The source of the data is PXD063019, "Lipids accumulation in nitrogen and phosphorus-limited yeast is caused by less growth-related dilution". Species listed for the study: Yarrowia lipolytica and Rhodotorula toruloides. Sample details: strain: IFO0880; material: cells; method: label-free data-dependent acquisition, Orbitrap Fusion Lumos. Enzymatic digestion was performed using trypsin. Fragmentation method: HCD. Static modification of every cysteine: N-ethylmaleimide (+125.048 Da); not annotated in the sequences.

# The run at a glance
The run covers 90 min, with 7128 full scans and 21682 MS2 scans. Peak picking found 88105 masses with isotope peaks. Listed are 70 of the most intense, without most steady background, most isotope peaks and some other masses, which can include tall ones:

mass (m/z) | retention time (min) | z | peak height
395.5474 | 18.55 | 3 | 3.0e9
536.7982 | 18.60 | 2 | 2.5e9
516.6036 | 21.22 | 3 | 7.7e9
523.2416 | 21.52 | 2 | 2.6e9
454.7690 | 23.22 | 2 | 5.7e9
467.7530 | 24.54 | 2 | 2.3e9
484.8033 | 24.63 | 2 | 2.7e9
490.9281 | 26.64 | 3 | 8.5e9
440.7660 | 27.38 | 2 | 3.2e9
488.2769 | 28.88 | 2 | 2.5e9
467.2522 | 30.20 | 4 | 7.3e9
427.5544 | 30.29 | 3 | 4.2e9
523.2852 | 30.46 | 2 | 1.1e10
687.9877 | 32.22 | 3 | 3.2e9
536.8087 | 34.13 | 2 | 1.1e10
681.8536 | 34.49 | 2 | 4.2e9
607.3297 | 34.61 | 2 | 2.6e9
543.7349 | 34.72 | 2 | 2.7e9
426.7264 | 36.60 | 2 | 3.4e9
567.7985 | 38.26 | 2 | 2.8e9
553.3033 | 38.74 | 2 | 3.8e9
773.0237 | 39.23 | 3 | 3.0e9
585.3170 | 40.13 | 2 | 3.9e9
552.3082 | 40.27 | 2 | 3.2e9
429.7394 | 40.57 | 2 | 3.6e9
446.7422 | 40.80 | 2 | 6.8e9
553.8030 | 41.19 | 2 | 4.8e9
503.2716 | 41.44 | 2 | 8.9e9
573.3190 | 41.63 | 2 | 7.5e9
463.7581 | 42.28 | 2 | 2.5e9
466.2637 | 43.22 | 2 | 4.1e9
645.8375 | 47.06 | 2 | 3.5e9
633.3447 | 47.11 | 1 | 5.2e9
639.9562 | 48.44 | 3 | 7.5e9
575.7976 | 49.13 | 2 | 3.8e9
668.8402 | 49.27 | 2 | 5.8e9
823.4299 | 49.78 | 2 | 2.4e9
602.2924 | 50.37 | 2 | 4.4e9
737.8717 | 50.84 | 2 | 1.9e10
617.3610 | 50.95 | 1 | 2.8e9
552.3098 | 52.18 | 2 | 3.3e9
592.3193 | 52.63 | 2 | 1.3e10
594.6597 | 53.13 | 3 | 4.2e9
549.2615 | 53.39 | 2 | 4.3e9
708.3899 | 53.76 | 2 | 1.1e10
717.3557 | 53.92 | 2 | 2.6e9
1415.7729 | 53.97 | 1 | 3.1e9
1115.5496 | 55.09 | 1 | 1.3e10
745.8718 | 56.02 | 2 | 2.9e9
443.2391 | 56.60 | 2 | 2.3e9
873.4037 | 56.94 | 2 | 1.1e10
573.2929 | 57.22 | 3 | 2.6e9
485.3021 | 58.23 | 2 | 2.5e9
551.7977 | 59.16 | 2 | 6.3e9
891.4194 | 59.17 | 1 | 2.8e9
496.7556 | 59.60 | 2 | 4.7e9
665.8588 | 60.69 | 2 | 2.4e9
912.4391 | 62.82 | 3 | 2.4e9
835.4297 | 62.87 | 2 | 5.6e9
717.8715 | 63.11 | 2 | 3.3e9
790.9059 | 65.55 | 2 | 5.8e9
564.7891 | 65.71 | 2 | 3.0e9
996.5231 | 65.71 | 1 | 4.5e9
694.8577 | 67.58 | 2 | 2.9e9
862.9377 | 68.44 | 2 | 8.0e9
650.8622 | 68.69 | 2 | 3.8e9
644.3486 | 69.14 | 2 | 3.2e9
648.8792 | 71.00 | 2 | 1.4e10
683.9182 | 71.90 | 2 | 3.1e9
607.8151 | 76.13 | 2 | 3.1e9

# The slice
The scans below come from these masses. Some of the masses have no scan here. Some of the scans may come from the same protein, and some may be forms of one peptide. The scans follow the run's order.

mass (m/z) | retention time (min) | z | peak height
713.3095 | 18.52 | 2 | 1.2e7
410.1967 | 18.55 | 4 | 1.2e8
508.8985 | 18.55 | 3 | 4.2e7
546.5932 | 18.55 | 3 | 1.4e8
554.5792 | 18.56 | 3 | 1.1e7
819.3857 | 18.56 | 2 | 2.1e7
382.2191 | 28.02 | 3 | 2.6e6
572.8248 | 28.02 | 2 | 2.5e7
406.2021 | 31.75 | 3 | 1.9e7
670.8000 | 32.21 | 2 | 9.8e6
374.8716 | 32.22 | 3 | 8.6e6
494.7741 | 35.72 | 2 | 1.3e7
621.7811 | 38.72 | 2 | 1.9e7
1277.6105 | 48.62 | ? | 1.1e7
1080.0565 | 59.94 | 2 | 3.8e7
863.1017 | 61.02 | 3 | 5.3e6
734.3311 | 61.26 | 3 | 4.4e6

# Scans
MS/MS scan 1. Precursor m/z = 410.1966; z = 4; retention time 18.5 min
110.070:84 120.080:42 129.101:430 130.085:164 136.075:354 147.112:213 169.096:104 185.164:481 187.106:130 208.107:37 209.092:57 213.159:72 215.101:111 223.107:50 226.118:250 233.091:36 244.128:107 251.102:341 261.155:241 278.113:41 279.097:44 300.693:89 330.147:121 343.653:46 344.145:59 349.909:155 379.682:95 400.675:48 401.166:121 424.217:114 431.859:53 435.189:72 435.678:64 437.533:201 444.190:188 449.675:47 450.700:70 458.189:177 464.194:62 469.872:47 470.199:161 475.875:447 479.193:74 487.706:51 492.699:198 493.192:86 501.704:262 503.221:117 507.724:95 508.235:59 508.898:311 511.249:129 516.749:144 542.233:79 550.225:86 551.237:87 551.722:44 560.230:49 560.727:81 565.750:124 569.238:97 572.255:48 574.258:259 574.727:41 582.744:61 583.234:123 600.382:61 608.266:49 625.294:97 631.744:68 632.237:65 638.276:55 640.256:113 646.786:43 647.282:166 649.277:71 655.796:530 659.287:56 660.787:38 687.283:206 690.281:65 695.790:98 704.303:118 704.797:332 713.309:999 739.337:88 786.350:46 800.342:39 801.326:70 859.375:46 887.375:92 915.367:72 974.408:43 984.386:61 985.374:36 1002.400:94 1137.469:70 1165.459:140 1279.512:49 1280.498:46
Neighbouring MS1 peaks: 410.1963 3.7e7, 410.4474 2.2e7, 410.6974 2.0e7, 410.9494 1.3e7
Matched peaks: y1 +K = 147.11 | y2 +N = 261.16 | y3 +Y = 424.22 | y4 +S = 511.25 | y5 +N = 625.29 | y6 +N = 739.34 | y8^2+ +RH = 516.75 | y9^2+ +D = 574.26 | y10^2+ +Y = 655.80 | y10^3+ = 437.53 | y11^2+ +D = 713.31 | y11^3+ = 475.88 | y12^3+ +V = 508.90 | b2 +LV = 213.16 | y1-H2O = 129.10 | y1-NH3 = 130.09 | y2-NH3 = 244.13 | y5-NH3 = 608.27 | y7-NH3 = 859.38 | y8-NH3^2+ = 508.24 | y9-NH3^2+ = 565.75 | y10-H2O^2+ = 646.79 | y10-NH3^2+ = 647.28 | y11-H2O^2+ = 704.30 | y11-NH3^2+ = 704.80 | a2 = 185.16 | internal VD-CO = 187.11 | internal VD = 215.10 | internal SY-CO = 223.11 | internal SY-H2O = 233.09 | internal SY = 251.10 | internal YN = 278.11 | internal DY = 279.10 | internal VDYD = 493.19 | internal DYDR = 550.23 | internal YDRH = 572.26 | immonium H = 110.07 | immonium Y = 136.08
Likeliest peptide: LVDYDRHNNSYNK (0.99)
Source protein: BY PROTMAP: gi|472585185|gb|EMS22751.1| BAR adaptor protein [Rhodosporidium toruloides NP11] gi|647400049|emb|CDR45154.1| RHTO0S10e05644g1_1 [Rhodosporidium toruloides] (FGENESH: predicted gene_6.170, A0A0K3CFP3)

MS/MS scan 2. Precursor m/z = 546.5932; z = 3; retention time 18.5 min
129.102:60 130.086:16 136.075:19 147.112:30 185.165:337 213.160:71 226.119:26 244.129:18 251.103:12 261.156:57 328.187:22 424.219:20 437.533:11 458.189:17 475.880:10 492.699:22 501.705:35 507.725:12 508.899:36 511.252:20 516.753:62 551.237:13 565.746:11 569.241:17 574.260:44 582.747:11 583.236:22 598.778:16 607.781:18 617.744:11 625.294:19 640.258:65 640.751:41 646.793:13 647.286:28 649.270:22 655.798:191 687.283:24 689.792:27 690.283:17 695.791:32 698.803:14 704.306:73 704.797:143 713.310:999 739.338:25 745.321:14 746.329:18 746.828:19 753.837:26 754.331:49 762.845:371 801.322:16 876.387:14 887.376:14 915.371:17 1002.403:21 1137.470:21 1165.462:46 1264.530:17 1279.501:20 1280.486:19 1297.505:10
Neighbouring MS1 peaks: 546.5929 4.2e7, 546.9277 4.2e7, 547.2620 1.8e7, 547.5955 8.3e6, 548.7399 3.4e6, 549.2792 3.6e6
Same neutral mass as scan 1, at another charge and at about the same time. The peaks in common include that scan's y6, y8^2+, y9^2+, y10^2+, y10^3+, y11^2+, y11^3+ and y12^3+.
Matched peaks: y1 +K = 147.11 | y2 +N = 261.16 | y3 +Y = 424.22 | y4 +S = 511.25 | y5 +N = 625.29 | y6 +N = 739.34 | y8^2+ +RH = 516.75 | y9^2+ +D = 574.26 | y10^2+ +Y = 655.80 | y10^3+ = 437.53 | y11^2+ +D = 713.31 | y11^3+ = 475.88 | y12^2+ +V = 762.85 | y12^3+ = 508.90 | b2 +LV = 213.16 | b3 +D = 328.19 | b10^2+ = 607.78 | b12^2+ +YN = 746.33 | y1-H2O = 129.10 | y1-NH3 = 130.09 | y2-NH3 = 244.13 | y9-NH3^2+ = 565.75 | y10-H2O^2+ = 646.79 | y10-NH3^2+ = 647.29 | y11-H2O^2+ = 704.31 | y11-NH3^2+ = 704.80 | y12-H2O^2+ = 753.84 | y12-NH3^2+ = 754.33 | b10-H2O^2+ = 598.78 | a2 = 185.17 | internal SY = 251.10 | immonium Y = 136.08 | b12^2+ isotope = 746.83
Likeliest peptide: LVDYDRHNNSYNK (0.99)
Source protein: BY PROTMAP: gi|472585185|gb|EMS22751.1| BAR adaptor protein [Rhodosporidium toruloides NP11] gi|647400049|emb|CDR45154.1| RHTO0S10e05644g1_1 [Rhodosporidium toruloides] (FGENESH: predicted gene_6.170, A0A0K3CFP3)

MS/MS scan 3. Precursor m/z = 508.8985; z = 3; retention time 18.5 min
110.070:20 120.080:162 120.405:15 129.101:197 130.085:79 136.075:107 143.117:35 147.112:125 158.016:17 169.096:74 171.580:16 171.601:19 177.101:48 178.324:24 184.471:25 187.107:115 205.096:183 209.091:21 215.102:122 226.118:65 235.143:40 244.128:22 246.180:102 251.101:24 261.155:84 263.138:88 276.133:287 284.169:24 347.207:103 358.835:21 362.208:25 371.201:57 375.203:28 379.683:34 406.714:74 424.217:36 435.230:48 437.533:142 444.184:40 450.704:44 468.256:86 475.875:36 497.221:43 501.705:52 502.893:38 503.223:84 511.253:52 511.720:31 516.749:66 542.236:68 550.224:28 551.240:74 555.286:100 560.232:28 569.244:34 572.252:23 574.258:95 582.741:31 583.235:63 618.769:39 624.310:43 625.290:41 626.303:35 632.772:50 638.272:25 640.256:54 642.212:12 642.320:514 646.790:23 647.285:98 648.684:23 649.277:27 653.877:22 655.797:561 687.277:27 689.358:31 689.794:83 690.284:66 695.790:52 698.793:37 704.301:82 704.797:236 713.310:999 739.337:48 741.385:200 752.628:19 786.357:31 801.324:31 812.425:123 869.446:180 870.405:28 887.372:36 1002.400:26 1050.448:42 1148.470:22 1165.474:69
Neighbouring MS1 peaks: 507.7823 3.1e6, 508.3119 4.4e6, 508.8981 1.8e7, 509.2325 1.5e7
Compared with scan 1, this peptide measures about 113.08 Da lighter. The two peak together, so the shorter may have broken off the longer in the ion source. Shared peaks include that scan's y5, y6, y8^2+, y9^2+, y10^2+, y10^3+, y11^2+ and y11^3+.
Matched peaks: y1 +K = 147.11 | y2 +N = 261.16 | y3 +Y = 424.22 | y4 +S = 511.25 | y5 +N = 625.29 | y6 +N = 739.34 | y8^2+ +RH = 516.75 | y9^2+ +D = 574.26 | y10^2+ +Y = 655.80 | y10^3+ = 437.53 | y11^2+ +D = 713.31 | y11^3+ = 475.88 | b2 +VD = 215.10 | b6 = 786.36 | b7^2+ +N = 450.70 | b9^2+ +NS = 551.24 | b10^2+ +Y = 632.77 | b11^2+ +N = 689.79 | y1-H2O = 129.10 | y1-NH3 = 130.09 | y2-NH3 = 244.13 | y10-H2O^2+ = 646.79 | y10-NH3^2+ = 647.29 | y11-H2O^2+ = 704.30 | y11-NH3^2+ = 704.80 | b9-H2O^2+ = 542.24 | a2 = 187.11 | parent-H2O^3+ = 502.89 | parent-NH3^3+ = 503.22 | internal SY = 251.10 | internal DYDR = 550.22 | immonium H = 110.07 | immonium Y = 136.08
Likeliest peptide: VDYDRHNNSYNK (0.99)
Source protein: BY PROTMAP: gi|472585185|gb|EMS22751.1| BAR adaptor protein [Rhodosporidium toruloides NP11] gi|647400049|emb|CDR45154.1| RHTO0S10e05644g1_1 [Rhodosporidium toruloides] (FGENESH: predicted gene_6.170, A0A0K3CFP3)

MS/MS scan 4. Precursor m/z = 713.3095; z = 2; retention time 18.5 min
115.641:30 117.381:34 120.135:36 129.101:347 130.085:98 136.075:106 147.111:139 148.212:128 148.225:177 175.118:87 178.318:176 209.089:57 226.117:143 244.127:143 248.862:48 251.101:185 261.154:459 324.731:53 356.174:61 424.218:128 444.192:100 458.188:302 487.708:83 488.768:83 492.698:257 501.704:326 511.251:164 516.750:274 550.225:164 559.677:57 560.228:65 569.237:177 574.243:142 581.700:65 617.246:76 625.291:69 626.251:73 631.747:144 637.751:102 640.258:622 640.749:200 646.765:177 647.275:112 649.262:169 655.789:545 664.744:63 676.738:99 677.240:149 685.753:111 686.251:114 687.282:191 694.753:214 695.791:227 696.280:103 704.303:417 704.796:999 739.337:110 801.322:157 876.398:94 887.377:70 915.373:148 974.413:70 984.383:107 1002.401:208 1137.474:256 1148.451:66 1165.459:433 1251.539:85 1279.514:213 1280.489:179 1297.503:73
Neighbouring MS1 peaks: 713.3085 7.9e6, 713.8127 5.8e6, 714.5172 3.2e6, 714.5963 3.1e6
Relative to scan 3, the neutral mass is about 99.07 Da lighter. The two peak together, so the shorter may have broken off the longer in the ion source. Recurring here: scan 3's y1, y2, y3, y4, y5, y6, y8^2+ and y10^2+. Moved by the same mass, divided by the ion's charge: that scan's b6 to 687.28 (b5 here), b9^2+ to 501.70 (b8^2+ here), b11^2+ to 640.26 (b10^2+ here).
Matched peaks: y1 +K = 147.11 | y2 +N = 261.15 | y3 +Y = 424.22 | y4 +S = 511.25 | y5 +N = 625.29 | y6 +N = 739.34 | y7 +H = 876.40 | y8^2+ +R = 516.75 | y10^2+ +YD = 655.79 | b4 = 550.23 | b5 +H = 687.28 | b6 +N = 801.32 | b7 +N = 915.37 | b7^2+ = 458.19 | b8 +S = 1002.40 | b8^2+ = 501.70 | b9 +Y = 1165.46 | b10 +N = 1279.51 | b10^2+ = 640.26 | y1-H2O = 129.10 | y1-NH3 = 130.09 | y2-NH3 = 244.13 | y10-NH3^2+ = 647.28 | b8-H2O = 984.38 | b8-H2O^2+ = 492.70 | b9-NH3 = 1148.45 | b10-NH3^2+ = 631.75 | a2 = 251.10 | a7 = 887.38 | a9 = 1137.47 | parent-H2O^2+ = 704.30 | parent-NH3^2+ = 704.80 | immonium Y = 136.08
Likeliest peptide: DYDRHNNSYNK (0.99)
Source protein: BY PROTMAP: gi|472585185|gb|EMS22751.1| BAR adaptor protein [Rhodosporidium toruloides NP11] gi|647400049|emb|CDR45154.1| RHTO0S10e05644g1_1 [Rhodosporidium toruloides] (FGENESH: predicted gene_6.170, A0A0K3CFP3)

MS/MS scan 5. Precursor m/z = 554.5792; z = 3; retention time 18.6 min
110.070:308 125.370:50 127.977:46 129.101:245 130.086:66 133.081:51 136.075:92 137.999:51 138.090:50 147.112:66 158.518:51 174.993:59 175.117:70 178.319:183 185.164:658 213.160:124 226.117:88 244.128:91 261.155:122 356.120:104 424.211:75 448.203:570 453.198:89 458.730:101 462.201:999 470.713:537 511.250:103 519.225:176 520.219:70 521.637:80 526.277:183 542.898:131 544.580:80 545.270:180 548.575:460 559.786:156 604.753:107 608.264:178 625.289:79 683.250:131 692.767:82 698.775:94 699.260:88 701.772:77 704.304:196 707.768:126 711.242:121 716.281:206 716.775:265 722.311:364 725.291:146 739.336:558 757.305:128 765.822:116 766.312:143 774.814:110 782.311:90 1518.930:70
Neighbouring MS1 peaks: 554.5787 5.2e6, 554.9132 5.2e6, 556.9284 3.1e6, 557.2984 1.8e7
Relative to scan 2, this peptide measures about 23.96 Da heavier. Shared peaks include that scan's b2, y1, y2, y3, y4, y5 and y6. Shifted by that mass, divided by the ion's charge: scan 2's y11^2+ to 725.29, y12^2+ to 774.81.
Matched peaks: y1 +K = 147.11 | y2 +N = 261.16 | y3 +Y = 424.21 | y4 +S = 511.25 | y5 +N = 625.29 | y6 +N = 739.34 | y11^2+ = 725.29 | y12^2+ +V = 774.81 | b2 +LV = 213.16 | b7^2+ = 462.20 | b8^2+ +N = 519.23 | y1-H2O = 129.10 | y1-NH3 = 130.09 | y2-NH3 = 244.13 | y5-NH3 = 608.26 | y6-NH3 = 722.31 | y11-H2O^2+ = 716.28 | y11-NH3^2+ = 716.78 | y12-H2O^2+ = 765.82 | y12-NH3^2+ = 766.31 | b7-H2O^2+ = 453.20 | b11-NH3^2+ = 692.77 | a2 = 185.16 | parent-H2O^3+ = 548.58 | immonium H = 110.07 | immonium Y = 136.08
Likeliest peptide: LVDYDRHNNSYNK + an aluminium ion in place of three protons (+23.958 Da) (site open) (0.90)
Source protein: BY PROTMAP: gi|472585185|gb|EMS22751.1| BAR adaptor protein [Rhodosporidium toruloides NP11] gi|647400049|emb|CDR45154.1| RHTO0S10e05644g1_1 [Rhodosporidium toruloides] (FGENESH: predicted gene_6.170, A0A0K3CFP3)

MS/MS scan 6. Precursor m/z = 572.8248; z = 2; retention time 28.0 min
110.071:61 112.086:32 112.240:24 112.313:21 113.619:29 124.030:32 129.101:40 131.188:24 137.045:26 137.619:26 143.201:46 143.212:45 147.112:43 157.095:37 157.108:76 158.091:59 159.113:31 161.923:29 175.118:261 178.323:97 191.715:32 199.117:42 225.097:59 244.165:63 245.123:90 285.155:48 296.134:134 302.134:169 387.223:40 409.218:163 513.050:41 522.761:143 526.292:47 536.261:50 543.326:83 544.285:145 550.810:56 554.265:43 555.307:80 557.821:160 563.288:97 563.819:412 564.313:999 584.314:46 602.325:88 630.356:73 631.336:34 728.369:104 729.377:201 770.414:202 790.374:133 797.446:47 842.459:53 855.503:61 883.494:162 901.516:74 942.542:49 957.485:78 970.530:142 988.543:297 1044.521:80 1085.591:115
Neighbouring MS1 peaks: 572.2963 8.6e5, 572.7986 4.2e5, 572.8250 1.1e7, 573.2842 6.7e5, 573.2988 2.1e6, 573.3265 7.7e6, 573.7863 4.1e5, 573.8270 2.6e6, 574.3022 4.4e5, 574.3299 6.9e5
Matched peaks: y1 +R = 175.12 | y5 = 543.33 | y6 +S = 630.36 | y9 +TGL = 901.52 | y10 +S = 988.54 | b6 = 602.33 | b8 +PA = 770.41 | b9 +L = 883.49 | b10 +S = 970.53 | y1-H2O = 157.11 | y1-NH3 = 158.09 | y2-NH3 = 245.12 | y5-NH3 = 526.29 | b6-H2O = 584.31 | a9 = 855.50 | parent-H2O^2+ = 563.82 | parent-NH3^2+ = 564.31 | immonium R-NH3 = 112.09
Likeliest peptide: RSTGLSPALSR (0.98)
Source protein: Uncharacterized protein (AAT19DRAFT_14864, A0A2T0A918)

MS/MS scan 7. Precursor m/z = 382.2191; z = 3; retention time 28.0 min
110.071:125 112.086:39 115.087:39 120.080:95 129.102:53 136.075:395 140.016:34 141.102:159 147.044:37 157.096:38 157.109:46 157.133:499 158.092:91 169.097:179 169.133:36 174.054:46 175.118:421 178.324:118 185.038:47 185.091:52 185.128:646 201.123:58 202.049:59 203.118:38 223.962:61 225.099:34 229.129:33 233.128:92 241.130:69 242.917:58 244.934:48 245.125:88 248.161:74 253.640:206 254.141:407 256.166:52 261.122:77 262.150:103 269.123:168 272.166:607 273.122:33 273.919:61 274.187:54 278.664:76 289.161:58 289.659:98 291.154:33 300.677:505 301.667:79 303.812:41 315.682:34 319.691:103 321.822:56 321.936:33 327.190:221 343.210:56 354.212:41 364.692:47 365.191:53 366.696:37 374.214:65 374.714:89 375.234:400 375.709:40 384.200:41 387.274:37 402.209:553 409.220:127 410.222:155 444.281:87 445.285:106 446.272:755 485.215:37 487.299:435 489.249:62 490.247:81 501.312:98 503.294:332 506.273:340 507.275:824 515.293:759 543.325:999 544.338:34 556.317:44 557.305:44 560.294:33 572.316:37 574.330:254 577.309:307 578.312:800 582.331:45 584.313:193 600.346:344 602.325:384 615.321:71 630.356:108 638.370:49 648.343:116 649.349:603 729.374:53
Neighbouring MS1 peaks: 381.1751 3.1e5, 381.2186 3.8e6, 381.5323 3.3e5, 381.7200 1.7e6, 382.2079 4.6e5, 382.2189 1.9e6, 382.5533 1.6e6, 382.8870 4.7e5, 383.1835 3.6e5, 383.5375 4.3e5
Same neutral mass as scan 6, at another charge and at about the same time. Recurring here: scan 6's b6, y1, y5 and y6.
Matched peaks: y1 +R = 175.12 | y2 +S = 262.15 | y3 +L = 375.23 | y4 +A = 446.27 | y5 +P = 543.33 | y5^2+ = 272.17 | y6 +S = 630.36 | y6^2+ = 315.68 | b4 = 402.21 | b5 +L = 515.29 | b6 +S = 602.33 | b6^2+ = 301.67 | y1-H2O = 157.11 | y1-NH3 = 158.09 | y2-NH3 = 245.13 | b4-H2O = 384.20 | b6-H2O = 584.31 | a4 = 374.21 | a5 = 487.30 | a6 = 574.33 | immonium R-NH3 = 112.09
Likeliest peptide: RSTGLSPALSR (0.98)
Source protein: Uncharacterized protein (AAT19DRAFT_14864, A0A2T0A918)

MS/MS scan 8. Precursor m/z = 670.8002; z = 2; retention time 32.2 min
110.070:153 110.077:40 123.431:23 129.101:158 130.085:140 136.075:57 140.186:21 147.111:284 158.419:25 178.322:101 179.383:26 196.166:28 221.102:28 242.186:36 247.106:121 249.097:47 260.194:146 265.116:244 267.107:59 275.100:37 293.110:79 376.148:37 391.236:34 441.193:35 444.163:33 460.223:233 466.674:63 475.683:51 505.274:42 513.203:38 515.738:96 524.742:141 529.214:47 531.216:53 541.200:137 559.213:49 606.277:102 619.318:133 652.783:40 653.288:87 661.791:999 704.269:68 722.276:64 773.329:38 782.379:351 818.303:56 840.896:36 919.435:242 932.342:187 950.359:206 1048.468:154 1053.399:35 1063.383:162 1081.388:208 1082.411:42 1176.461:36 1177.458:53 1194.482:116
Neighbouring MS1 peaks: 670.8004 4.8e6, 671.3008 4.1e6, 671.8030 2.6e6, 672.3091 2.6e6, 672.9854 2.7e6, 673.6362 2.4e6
Matched peaks: y1 +K = 147.11 | y2 +L = 260.19 | y3 +M = 391.24 | y4 +N = 505.27 | y5 +N = 619.32 | y6 +Y = 782.38 | y7 +H = 919.44 | y7^2+ = 460.22 | y8 +E = 1048.47 | y8^2+ = 524.74 | y9^2+ +Y = 606.28 | b2 +EY = 293.11 | b4 +EH = 559.21 | b5 +Y = 722.28 | b7 +NN = 950.36 | b7^2+ = 475.68 | b8 +M = 1081.39 | b8^2+ = 541.20 | b9 +L = 1194.48 | y1-H2O = 129.10 | y1-NH3 = 130.09 | y2-H2O = 242.19 | y8-H2O^2+ = 515.74 | b2-H2O = 275.10 | b5-H2O = 704.27 | b6-H2O = 818.30 | b7-H2O = 932.34 | b7-H2O^2+ = 466.67 | b8-H2O = 1063.38 | b9-H2O = 1176.46 | b9-NH3 = 1177.46 | a2 = 265.12 | a4 = 531.22 | a8 = 1053.40 | parent-H2O^2+ = 661.79 | internal EH-H2O = 249.10 | internal EH = 267.11 | internal HYNN = 529.21 | immonium H = 110.07 | immonium Y = 136.08
Likeliest peptide: EYEHYNNMLK (0.99)
Source protein: BY PROTMAP: gi|472585185|gb|EMS22751.1| BAR adaptor protein [Rhodosporidium toruloides NP11] gi|647400049|emb|CDR45154.1| RHTO0S10e05644g1_1 [Rhodosporidium toruloides] (FGENESH: predicted gene_6.170, A0A0K3CFP3)

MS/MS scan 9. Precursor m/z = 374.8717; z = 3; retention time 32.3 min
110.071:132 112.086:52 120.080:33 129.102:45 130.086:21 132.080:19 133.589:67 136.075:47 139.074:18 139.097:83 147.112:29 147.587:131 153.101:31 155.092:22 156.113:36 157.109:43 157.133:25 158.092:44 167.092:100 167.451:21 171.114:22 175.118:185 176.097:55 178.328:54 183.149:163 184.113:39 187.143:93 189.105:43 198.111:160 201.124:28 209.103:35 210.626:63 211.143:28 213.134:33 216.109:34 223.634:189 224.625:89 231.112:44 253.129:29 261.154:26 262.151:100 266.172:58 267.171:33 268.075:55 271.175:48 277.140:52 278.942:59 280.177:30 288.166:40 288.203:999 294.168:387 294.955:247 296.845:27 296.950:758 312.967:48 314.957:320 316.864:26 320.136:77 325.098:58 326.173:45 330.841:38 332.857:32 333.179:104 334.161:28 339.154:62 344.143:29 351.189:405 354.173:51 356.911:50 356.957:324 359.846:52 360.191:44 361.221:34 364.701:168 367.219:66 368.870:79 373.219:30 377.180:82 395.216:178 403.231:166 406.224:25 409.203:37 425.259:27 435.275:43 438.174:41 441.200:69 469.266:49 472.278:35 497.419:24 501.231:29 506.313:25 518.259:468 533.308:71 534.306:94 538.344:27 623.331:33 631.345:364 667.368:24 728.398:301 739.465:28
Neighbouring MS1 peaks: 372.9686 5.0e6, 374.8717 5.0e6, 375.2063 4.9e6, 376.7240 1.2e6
Matched peaks: y1 +R = 175.12 | y2 +L = 288.20 | y3 +D = 403.23 | y4 +D = 518.26 | y5 +L = 631.35 | y6 +P = 728.40 | y6^2+ = 364.70 | b2 +RH = 294.17 | b2^2+ = 147.59 | b3 +T = 395.22 | b3^2+ = 198.11 | y1-H2O = 157.11 | y1-NH3 = 158.09 | y2-NH3 = 271.18 | y4-NH3 = 501.23 | y7-H2O^2+ = 406.22 | b2-NH3 = 277.14 | b2-NH3^2+ = 139.07 | b3-H2O^2+ = 189.11 | b7-H2O^2+ = 409.20 | a2 = 266.17 | a3 = 367.22 | parent-H2O^3+ = 368.87 | internal PL-CO = 183.15 | internal PL = 211.14 | internal PLD = 326.17 | internal LDD = 344.14 | internal PLDD = 441.20 | immonium H = 110.07 | immonium R-NH3 = 112.09
Likeliest peptide: RHTPLDDLR (0.99)
Source protein: Conserved oligomeric Golgi complex subunit 2 (AAT19DRAFT_9067, A0A2T0AJ28)

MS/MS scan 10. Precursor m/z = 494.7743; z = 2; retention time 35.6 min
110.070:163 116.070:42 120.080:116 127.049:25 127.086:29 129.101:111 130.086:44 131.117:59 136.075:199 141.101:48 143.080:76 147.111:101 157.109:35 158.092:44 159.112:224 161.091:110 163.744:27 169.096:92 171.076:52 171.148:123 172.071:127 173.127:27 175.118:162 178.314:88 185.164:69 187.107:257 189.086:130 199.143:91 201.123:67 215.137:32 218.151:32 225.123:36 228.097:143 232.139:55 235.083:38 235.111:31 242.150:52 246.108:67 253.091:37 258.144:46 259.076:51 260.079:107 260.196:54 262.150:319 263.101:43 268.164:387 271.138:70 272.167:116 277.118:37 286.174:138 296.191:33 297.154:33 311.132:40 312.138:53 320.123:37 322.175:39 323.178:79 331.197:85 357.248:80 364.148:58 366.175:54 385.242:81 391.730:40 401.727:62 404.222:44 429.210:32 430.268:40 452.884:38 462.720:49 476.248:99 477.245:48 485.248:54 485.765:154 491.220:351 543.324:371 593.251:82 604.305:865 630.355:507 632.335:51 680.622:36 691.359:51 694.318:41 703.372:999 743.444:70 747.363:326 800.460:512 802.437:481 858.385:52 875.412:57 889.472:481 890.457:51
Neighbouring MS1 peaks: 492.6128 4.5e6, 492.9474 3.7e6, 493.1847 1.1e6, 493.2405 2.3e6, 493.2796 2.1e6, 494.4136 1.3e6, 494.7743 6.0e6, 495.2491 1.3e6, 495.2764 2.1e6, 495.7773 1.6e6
Compared with scan 6, this peptide measures about 156.10 Da lighter. Recurring here: that scan's y1, y5 and y6.
Matched peaks: y1 +R = 175.12 | y2 +S = 262.15 | y5 +PAL = 543.32 | y5^2+ = 272.17 | y6 +S = 630.36 | y7 +L = 743.44 | y8 +G = 800.46 | b2 +ST = 189.09 | b3 +G = 246.11 | y1-H2O = 157.11 | y1-NH3 = 158.09 | y8-H2O^2+ = 391.73 | b2-H2O = 171.08 | b3-H2O = 228.10 | a2 = 161.09 | parent-H2O^2+ = 485.77 | internal GLS = 258.14
Likeliest peptide: STGLSPALSR (0.90)
Source protein: Uncharacterized protein (AAT19DRAFT_14864, A0A2T0A918)

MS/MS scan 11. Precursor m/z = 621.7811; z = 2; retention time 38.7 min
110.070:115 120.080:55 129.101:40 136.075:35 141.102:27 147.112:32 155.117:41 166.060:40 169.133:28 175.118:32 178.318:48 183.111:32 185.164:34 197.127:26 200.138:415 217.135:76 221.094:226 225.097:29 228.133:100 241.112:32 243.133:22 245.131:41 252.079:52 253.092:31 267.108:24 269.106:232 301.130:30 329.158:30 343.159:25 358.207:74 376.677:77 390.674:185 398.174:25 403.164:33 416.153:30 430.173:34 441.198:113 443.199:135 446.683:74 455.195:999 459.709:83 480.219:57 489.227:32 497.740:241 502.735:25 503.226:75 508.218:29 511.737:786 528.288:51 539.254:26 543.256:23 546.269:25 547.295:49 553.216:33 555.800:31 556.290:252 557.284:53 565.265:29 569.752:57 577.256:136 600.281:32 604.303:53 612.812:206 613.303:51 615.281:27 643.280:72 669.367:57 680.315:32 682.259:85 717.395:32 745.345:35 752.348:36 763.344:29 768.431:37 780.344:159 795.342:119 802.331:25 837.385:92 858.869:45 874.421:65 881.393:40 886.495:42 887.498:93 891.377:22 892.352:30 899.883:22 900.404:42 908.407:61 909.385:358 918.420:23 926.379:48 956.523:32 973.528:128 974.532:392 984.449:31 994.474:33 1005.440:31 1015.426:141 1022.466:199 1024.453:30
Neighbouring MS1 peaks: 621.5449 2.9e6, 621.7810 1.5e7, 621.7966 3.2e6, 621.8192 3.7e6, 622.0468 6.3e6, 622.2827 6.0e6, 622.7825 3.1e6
Matched peaks: y2 +MA = 221.09 | y5 +HEL = 600.28 | y6 +Y = 763.34 | y7 +H = 900.40 | y8 +D = 1015.43 | y8^2+ = 508.22 | b2 +NI = 228.13 | b3 +D = 343.16 | b4 +H = 480.22 | b5 +Y = 643.28 | b6 +H = 780.34 | b6^2+ = 390.67 | b7 +E = 909.39 | b7^2+ = 455.20 | b8 +L = 1022.47 | b8^2+ = 511.74 | b9^2+ +M = 577.26 | b7-H2O = 891.38 | b7-NH3 = 892.35 | b7-NH3^2+ = 446.68 | b8-NH3 = 1005.44 | b8-H2O^2+ = 502.74 | b8-NH3^2+ = 503.23 | a2 = 200.14 | a6 = 752.35 | a7 = 881.39 | a8 = 994.47 | internal LM-CO = 217.14 | internal DH-CO = 225.10 | internal EL = 243.13 | internal LM = 245.13 | internal DH = 253.09 | internal HE = 267.11 | internal HY = 301.13 | internal DHY = 416.15 | internal YHE = 430.17 | internal YHEL = 543.26 | internal DHYH = 553.22 | immonium H = 110.07 | immonium Y = 136.08
Likeliest peptide: NIDHYHELMA (0.99)
Source protein: BY PROTMAP: gi|472585185|gb|EMS22751.1| BAR adaptor protein [Rhodosporidium toruloides NP11] gi|647400049|emb|CDR45154.1| RHTO0S10e05644g1_1 [Rhodosporidium toruloides] (FGENESH: predicted gene_6.170, A0A0K3CFP3)

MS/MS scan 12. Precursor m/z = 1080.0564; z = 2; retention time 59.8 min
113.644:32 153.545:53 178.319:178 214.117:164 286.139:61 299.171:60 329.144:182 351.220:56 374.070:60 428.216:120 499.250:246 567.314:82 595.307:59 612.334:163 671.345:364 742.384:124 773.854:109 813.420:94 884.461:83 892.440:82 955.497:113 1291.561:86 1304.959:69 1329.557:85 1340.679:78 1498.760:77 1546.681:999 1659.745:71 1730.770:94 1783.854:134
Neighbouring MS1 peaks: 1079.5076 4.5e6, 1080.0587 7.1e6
Matched peaks: y7 = 671.35 | y8 +A = 742.38 | y9 +A = 813.42 | y10 +A = 884.46 | y11 +A = 955.50 | y15 = 1340.68 | y17 +AS = 1498.76 | y20^2+ +PTS = 892.44 | internal PTS = 286.14 | internal ANL = 299.17
Likeliest peptide: YVLPTSASSANLAAAAPGSPASR (0.90)
Source protein: Conserved oligomeric Golgi complex subunit 2 (AAT19DRAFT_9067, A0A2T0AJ28)
Likely interfering peptide: NVDVALPSATQNELDEEDAK [z=2] - b2 = 214.12 | b3 = 329.14 | b4 = 428.22 | b5 = 499.25 | b6 = 612.33 | y11 = 1291.56 | y14 = 1546.68

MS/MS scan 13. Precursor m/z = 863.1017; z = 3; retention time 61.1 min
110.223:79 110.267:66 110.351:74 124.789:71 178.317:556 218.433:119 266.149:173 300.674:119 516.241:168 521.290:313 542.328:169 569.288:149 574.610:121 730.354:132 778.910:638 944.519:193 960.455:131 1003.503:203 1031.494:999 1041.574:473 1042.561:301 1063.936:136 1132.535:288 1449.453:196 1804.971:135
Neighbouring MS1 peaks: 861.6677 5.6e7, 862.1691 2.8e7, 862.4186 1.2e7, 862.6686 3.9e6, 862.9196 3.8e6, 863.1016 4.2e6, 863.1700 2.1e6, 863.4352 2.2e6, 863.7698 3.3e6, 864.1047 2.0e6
Matched peaks: y6 = 542.33 | y10 = 944.52 | y11 +P = 1041.57 | y11^2+ = 521.29 | y16^2+ = 778.91 | b10 = 960.46 | b11 +A = 1031.49 | b15^2+ = 730.35 | a11 = 1003.50 | internal APP = 266.15
Likeliest peptide: SFARPGASDAAPPAYSPPAFSPGLAGK (0.60)
Source protein: BY PROTMAP: gi|472585185|gb|EMS22751.1| BAR adaptor protein [Rhodosporidium toruloides NP11] gi|647400049|emb|CDR45154.1| RHTO0S10e05644g1_1 [Rhodosporidium toruloides] (FGENESH: predicted gene_6.170, A0A0K3CFP3), if the peptide is right

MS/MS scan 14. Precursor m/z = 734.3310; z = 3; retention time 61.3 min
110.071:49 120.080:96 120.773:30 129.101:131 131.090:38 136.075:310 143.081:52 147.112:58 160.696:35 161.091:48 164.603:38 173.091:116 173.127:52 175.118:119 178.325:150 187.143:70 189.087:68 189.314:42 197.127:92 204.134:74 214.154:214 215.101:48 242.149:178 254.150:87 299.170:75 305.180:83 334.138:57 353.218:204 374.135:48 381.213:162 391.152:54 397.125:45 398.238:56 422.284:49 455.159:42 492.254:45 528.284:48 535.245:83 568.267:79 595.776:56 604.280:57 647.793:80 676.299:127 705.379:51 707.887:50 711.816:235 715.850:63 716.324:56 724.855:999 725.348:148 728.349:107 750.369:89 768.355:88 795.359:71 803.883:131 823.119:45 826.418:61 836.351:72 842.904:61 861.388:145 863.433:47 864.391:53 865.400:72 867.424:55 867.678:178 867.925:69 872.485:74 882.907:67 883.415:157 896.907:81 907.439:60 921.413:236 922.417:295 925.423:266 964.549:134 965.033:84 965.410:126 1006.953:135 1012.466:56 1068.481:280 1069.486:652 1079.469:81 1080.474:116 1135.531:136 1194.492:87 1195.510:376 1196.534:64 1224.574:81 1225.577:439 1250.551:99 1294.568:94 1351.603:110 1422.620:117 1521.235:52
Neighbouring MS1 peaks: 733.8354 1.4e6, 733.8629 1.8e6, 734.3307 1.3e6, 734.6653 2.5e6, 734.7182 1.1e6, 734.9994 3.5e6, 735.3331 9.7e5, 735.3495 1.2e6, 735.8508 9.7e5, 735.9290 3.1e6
Matched peaks: y1 +R = 175.12 | y4 +HYE = 604.28 | y7 +ETM = 965.41 | y9 +GL = 1135.53 | y9^2+ = 568.27 | y10 +D = 1250.55 | y11 +T = 1351.60 | y11^2+ = 676.30 | y12 +A = 1422.62 | y12^2+ = 711.82 | y13^2+ +L = 768.36 | y14^2+ +A = 803.88 | y15^2+ +D = 861.39 | y16^2+ +A = 896.91 | y17^2+ +G = 925.42 | y18^2+ +Y = 1006.95 | b2 +ST = 189.09 | y14-NH3^2+ = 795.36 | b3-H2O = 334.14 | a2 = 161.09 | immonium H = 110.07 | immonium Y = 136.08
Likeliest peptide: STYGADALATDGLETMHYER (0.99)
Source protein: BY PROTMAP: gi|472585185|gb|EMS22751.1| BAR adaptor protein [Rhodosporidium toruloides NP11] gi|647400049|emb|CDR45154.1| RHTO0S10e05644g1_1 [Rhodosporidium toruloides] (FGENESH: predicted gene_6.170, A0A0K3CFP3)

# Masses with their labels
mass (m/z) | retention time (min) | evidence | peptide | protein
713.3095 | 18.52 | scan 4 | DYDRHNNSYNK | BY PROTMAP: gi|472585185|gb|EMS22751.1| BAR adaptor protein [Rhodosporidium toruloides NP11] gi|647400049|emb|CDR45154.1| RHTO0S10e05644g1_1 [Rhodosporidium toruloides] (A0A0K3CFP3)
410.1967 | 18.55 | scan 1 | LVDYDRHNNSYNK | BY PROTMAP: gi|472585185|gb|EMS22751.1| BAR adaptor protein [Rhodosporidium toruloides NP11] gi|647400049|emb|CDR45154.1| RHTO0S10e05644g1_1 [Rhodosporidium toruloides] (A0A0K3CFP3)
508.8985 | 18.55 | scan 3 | VDYDRHNNSYNK | BY PROTMAP: gi|472585185|gb|EMS22751.1| BAR adaptor protein [Rhodosporidium toruloides NP11] gi|647400049|emb|CDR45154.1| RHTO0S10e05644g1_1 [Rhodosporidium toruloides] (A0A0K3CFP3)
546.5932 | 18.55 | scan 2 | LVDYDRHNNSYNK | BY PROTMAP: gi|472585185|gb|EMS22751.1| BAR adaptor protein [Rhodosporidium toruloides NP11] gi|647400049|emb|CDR45154.1| RHTO0S10e05644g1_1 [Rhodosporidium toruloides] (A0A0K3CFP3)
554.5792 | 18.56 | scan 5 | LVDYDRHNNSYNK with an aluminium ion in place of three protons (+23.958 Da); the site is not settled | BY PROTMAP: gi|472585185|gb|EMS22751.1| BAR adaptor protein [Rhodosporidium toruloides NP11] gi|647400049|emb|CDR45154.1| RHTO0S10e05644g1_1 [Rhodosporidium toruloides] (A0A0K3CFP3)
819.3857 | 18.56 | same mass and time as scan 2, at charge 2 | LVDYDRHNNSYNK | BY PROTMAP: gi|472585185|gb|EMS22751.1| BAR adaptor protein [Rhodosporidium toruloides NP11] gi|647400049|emb|CDR45154.1| RHTO0S10e05644g1_1 [Rhodosporidium toruloides] (A0A0K3CFP3)
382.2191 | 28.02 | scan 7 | RSTGLSPALSR | Uncharacterized protein (A0A2T0A918)
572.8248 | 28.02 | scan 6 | RSTGLSPALSR | Uncharacterized protein (A0A2T0A918)
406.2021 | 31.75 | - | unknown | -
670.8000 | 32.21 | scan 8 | EYEHYNNMLK | BY PROTMAP: gi|472585185|gb|EMS22751.1| BAR adaptor protein [Rhodosporidium toruloides NP11] gi|647400049|emb|CDR45154.1| RHTO0S10e05644g1_1 [Rhodosporidium toruloides] (A0A0K3CFP3)
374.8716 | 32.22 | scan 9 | RHTPLDDLR | Conserved oligomeric Golgi complex subunit 2 (A0A2T0AJ28)
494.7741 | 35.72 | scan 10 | STGLSPALSR | Uncharacterized protein (A0A2T0A918)
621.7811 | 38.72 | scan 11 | NIDHYHELMA | BY PROTMAP: gi|472585185|gb|EMS22751.1| BAR adaptor protein [Rhodosporidium toruloides NP11] gi|647400049|emb|CDR45154.1| RHTO0S10e05644g1_1 [Rhodosporidium toruloides] (A0A0K3CFP3)
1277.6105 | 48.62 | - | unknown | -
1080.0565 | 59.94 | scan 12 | YVLPTSASSANLAAAAPGSPASR | Conserved oligomeric Golgi complex subunit 2 (A0A2T0AJ28)
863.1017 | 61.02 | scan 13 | SFARPGASDAAPPAYSPPAFSPGLAGK (uncertain) | BY PROTMAP: gi|472585185|gb|EMS22751.1| BAR adaptor protein [Rhodosporidium toruloides NP11] gi|647400049|emb|CDR45154.1| RHTO0S10e05644g1_1 [Rhodosporidium toruloides] (A0A0K3CFP3), if the peptide is right
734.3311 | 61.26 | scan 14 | STYGADALATDGLETMHYER | BY PROTMAP: gi|472585185|gb|EMS22751.1| BAR adaptor protein [Rhodosporidium toruloides NP11] gi|647400049|emb|CDR45154.1| RHTO0S10e05644g1_1 [Rhodosporidium toruloides] (A0A0K3CFP3)

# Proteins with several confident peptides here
- Scans 1, 2, 3, 4, 5, 8, 11 and 14: 6 peptides of BY PROTMAP: gi|472585185|gb|EMS22751.1| BAR adaptor protein [Rhodosporidium toruloides NP11] gi|647400049|emb|CDR45154.1| RHTO0S10e05644g1_1 [Rhodosporidium toruloides] (FGENESH: predicted gene_6.170, A0A0K3CFP3). These scans cover residues 98-107, 149-161, 189-198 and 240-259 of its 416 residues. Scan 13 may belong here too.
- Scans 6, 7 and 10: 2 peptides of Uncharacterized protein (AAT19DRAFT_14864, A0A2T0A918). These scans cover residues 27-37 of its 75 residues.
- Scans 9 and 12: 2 peptides of Conserved oligomeric Golgi complex subunit 2 (AAT19DRAFT_9067, A0A2T0AJ28). These scans cover residues 85-93 and 570-592 of its 856 residues.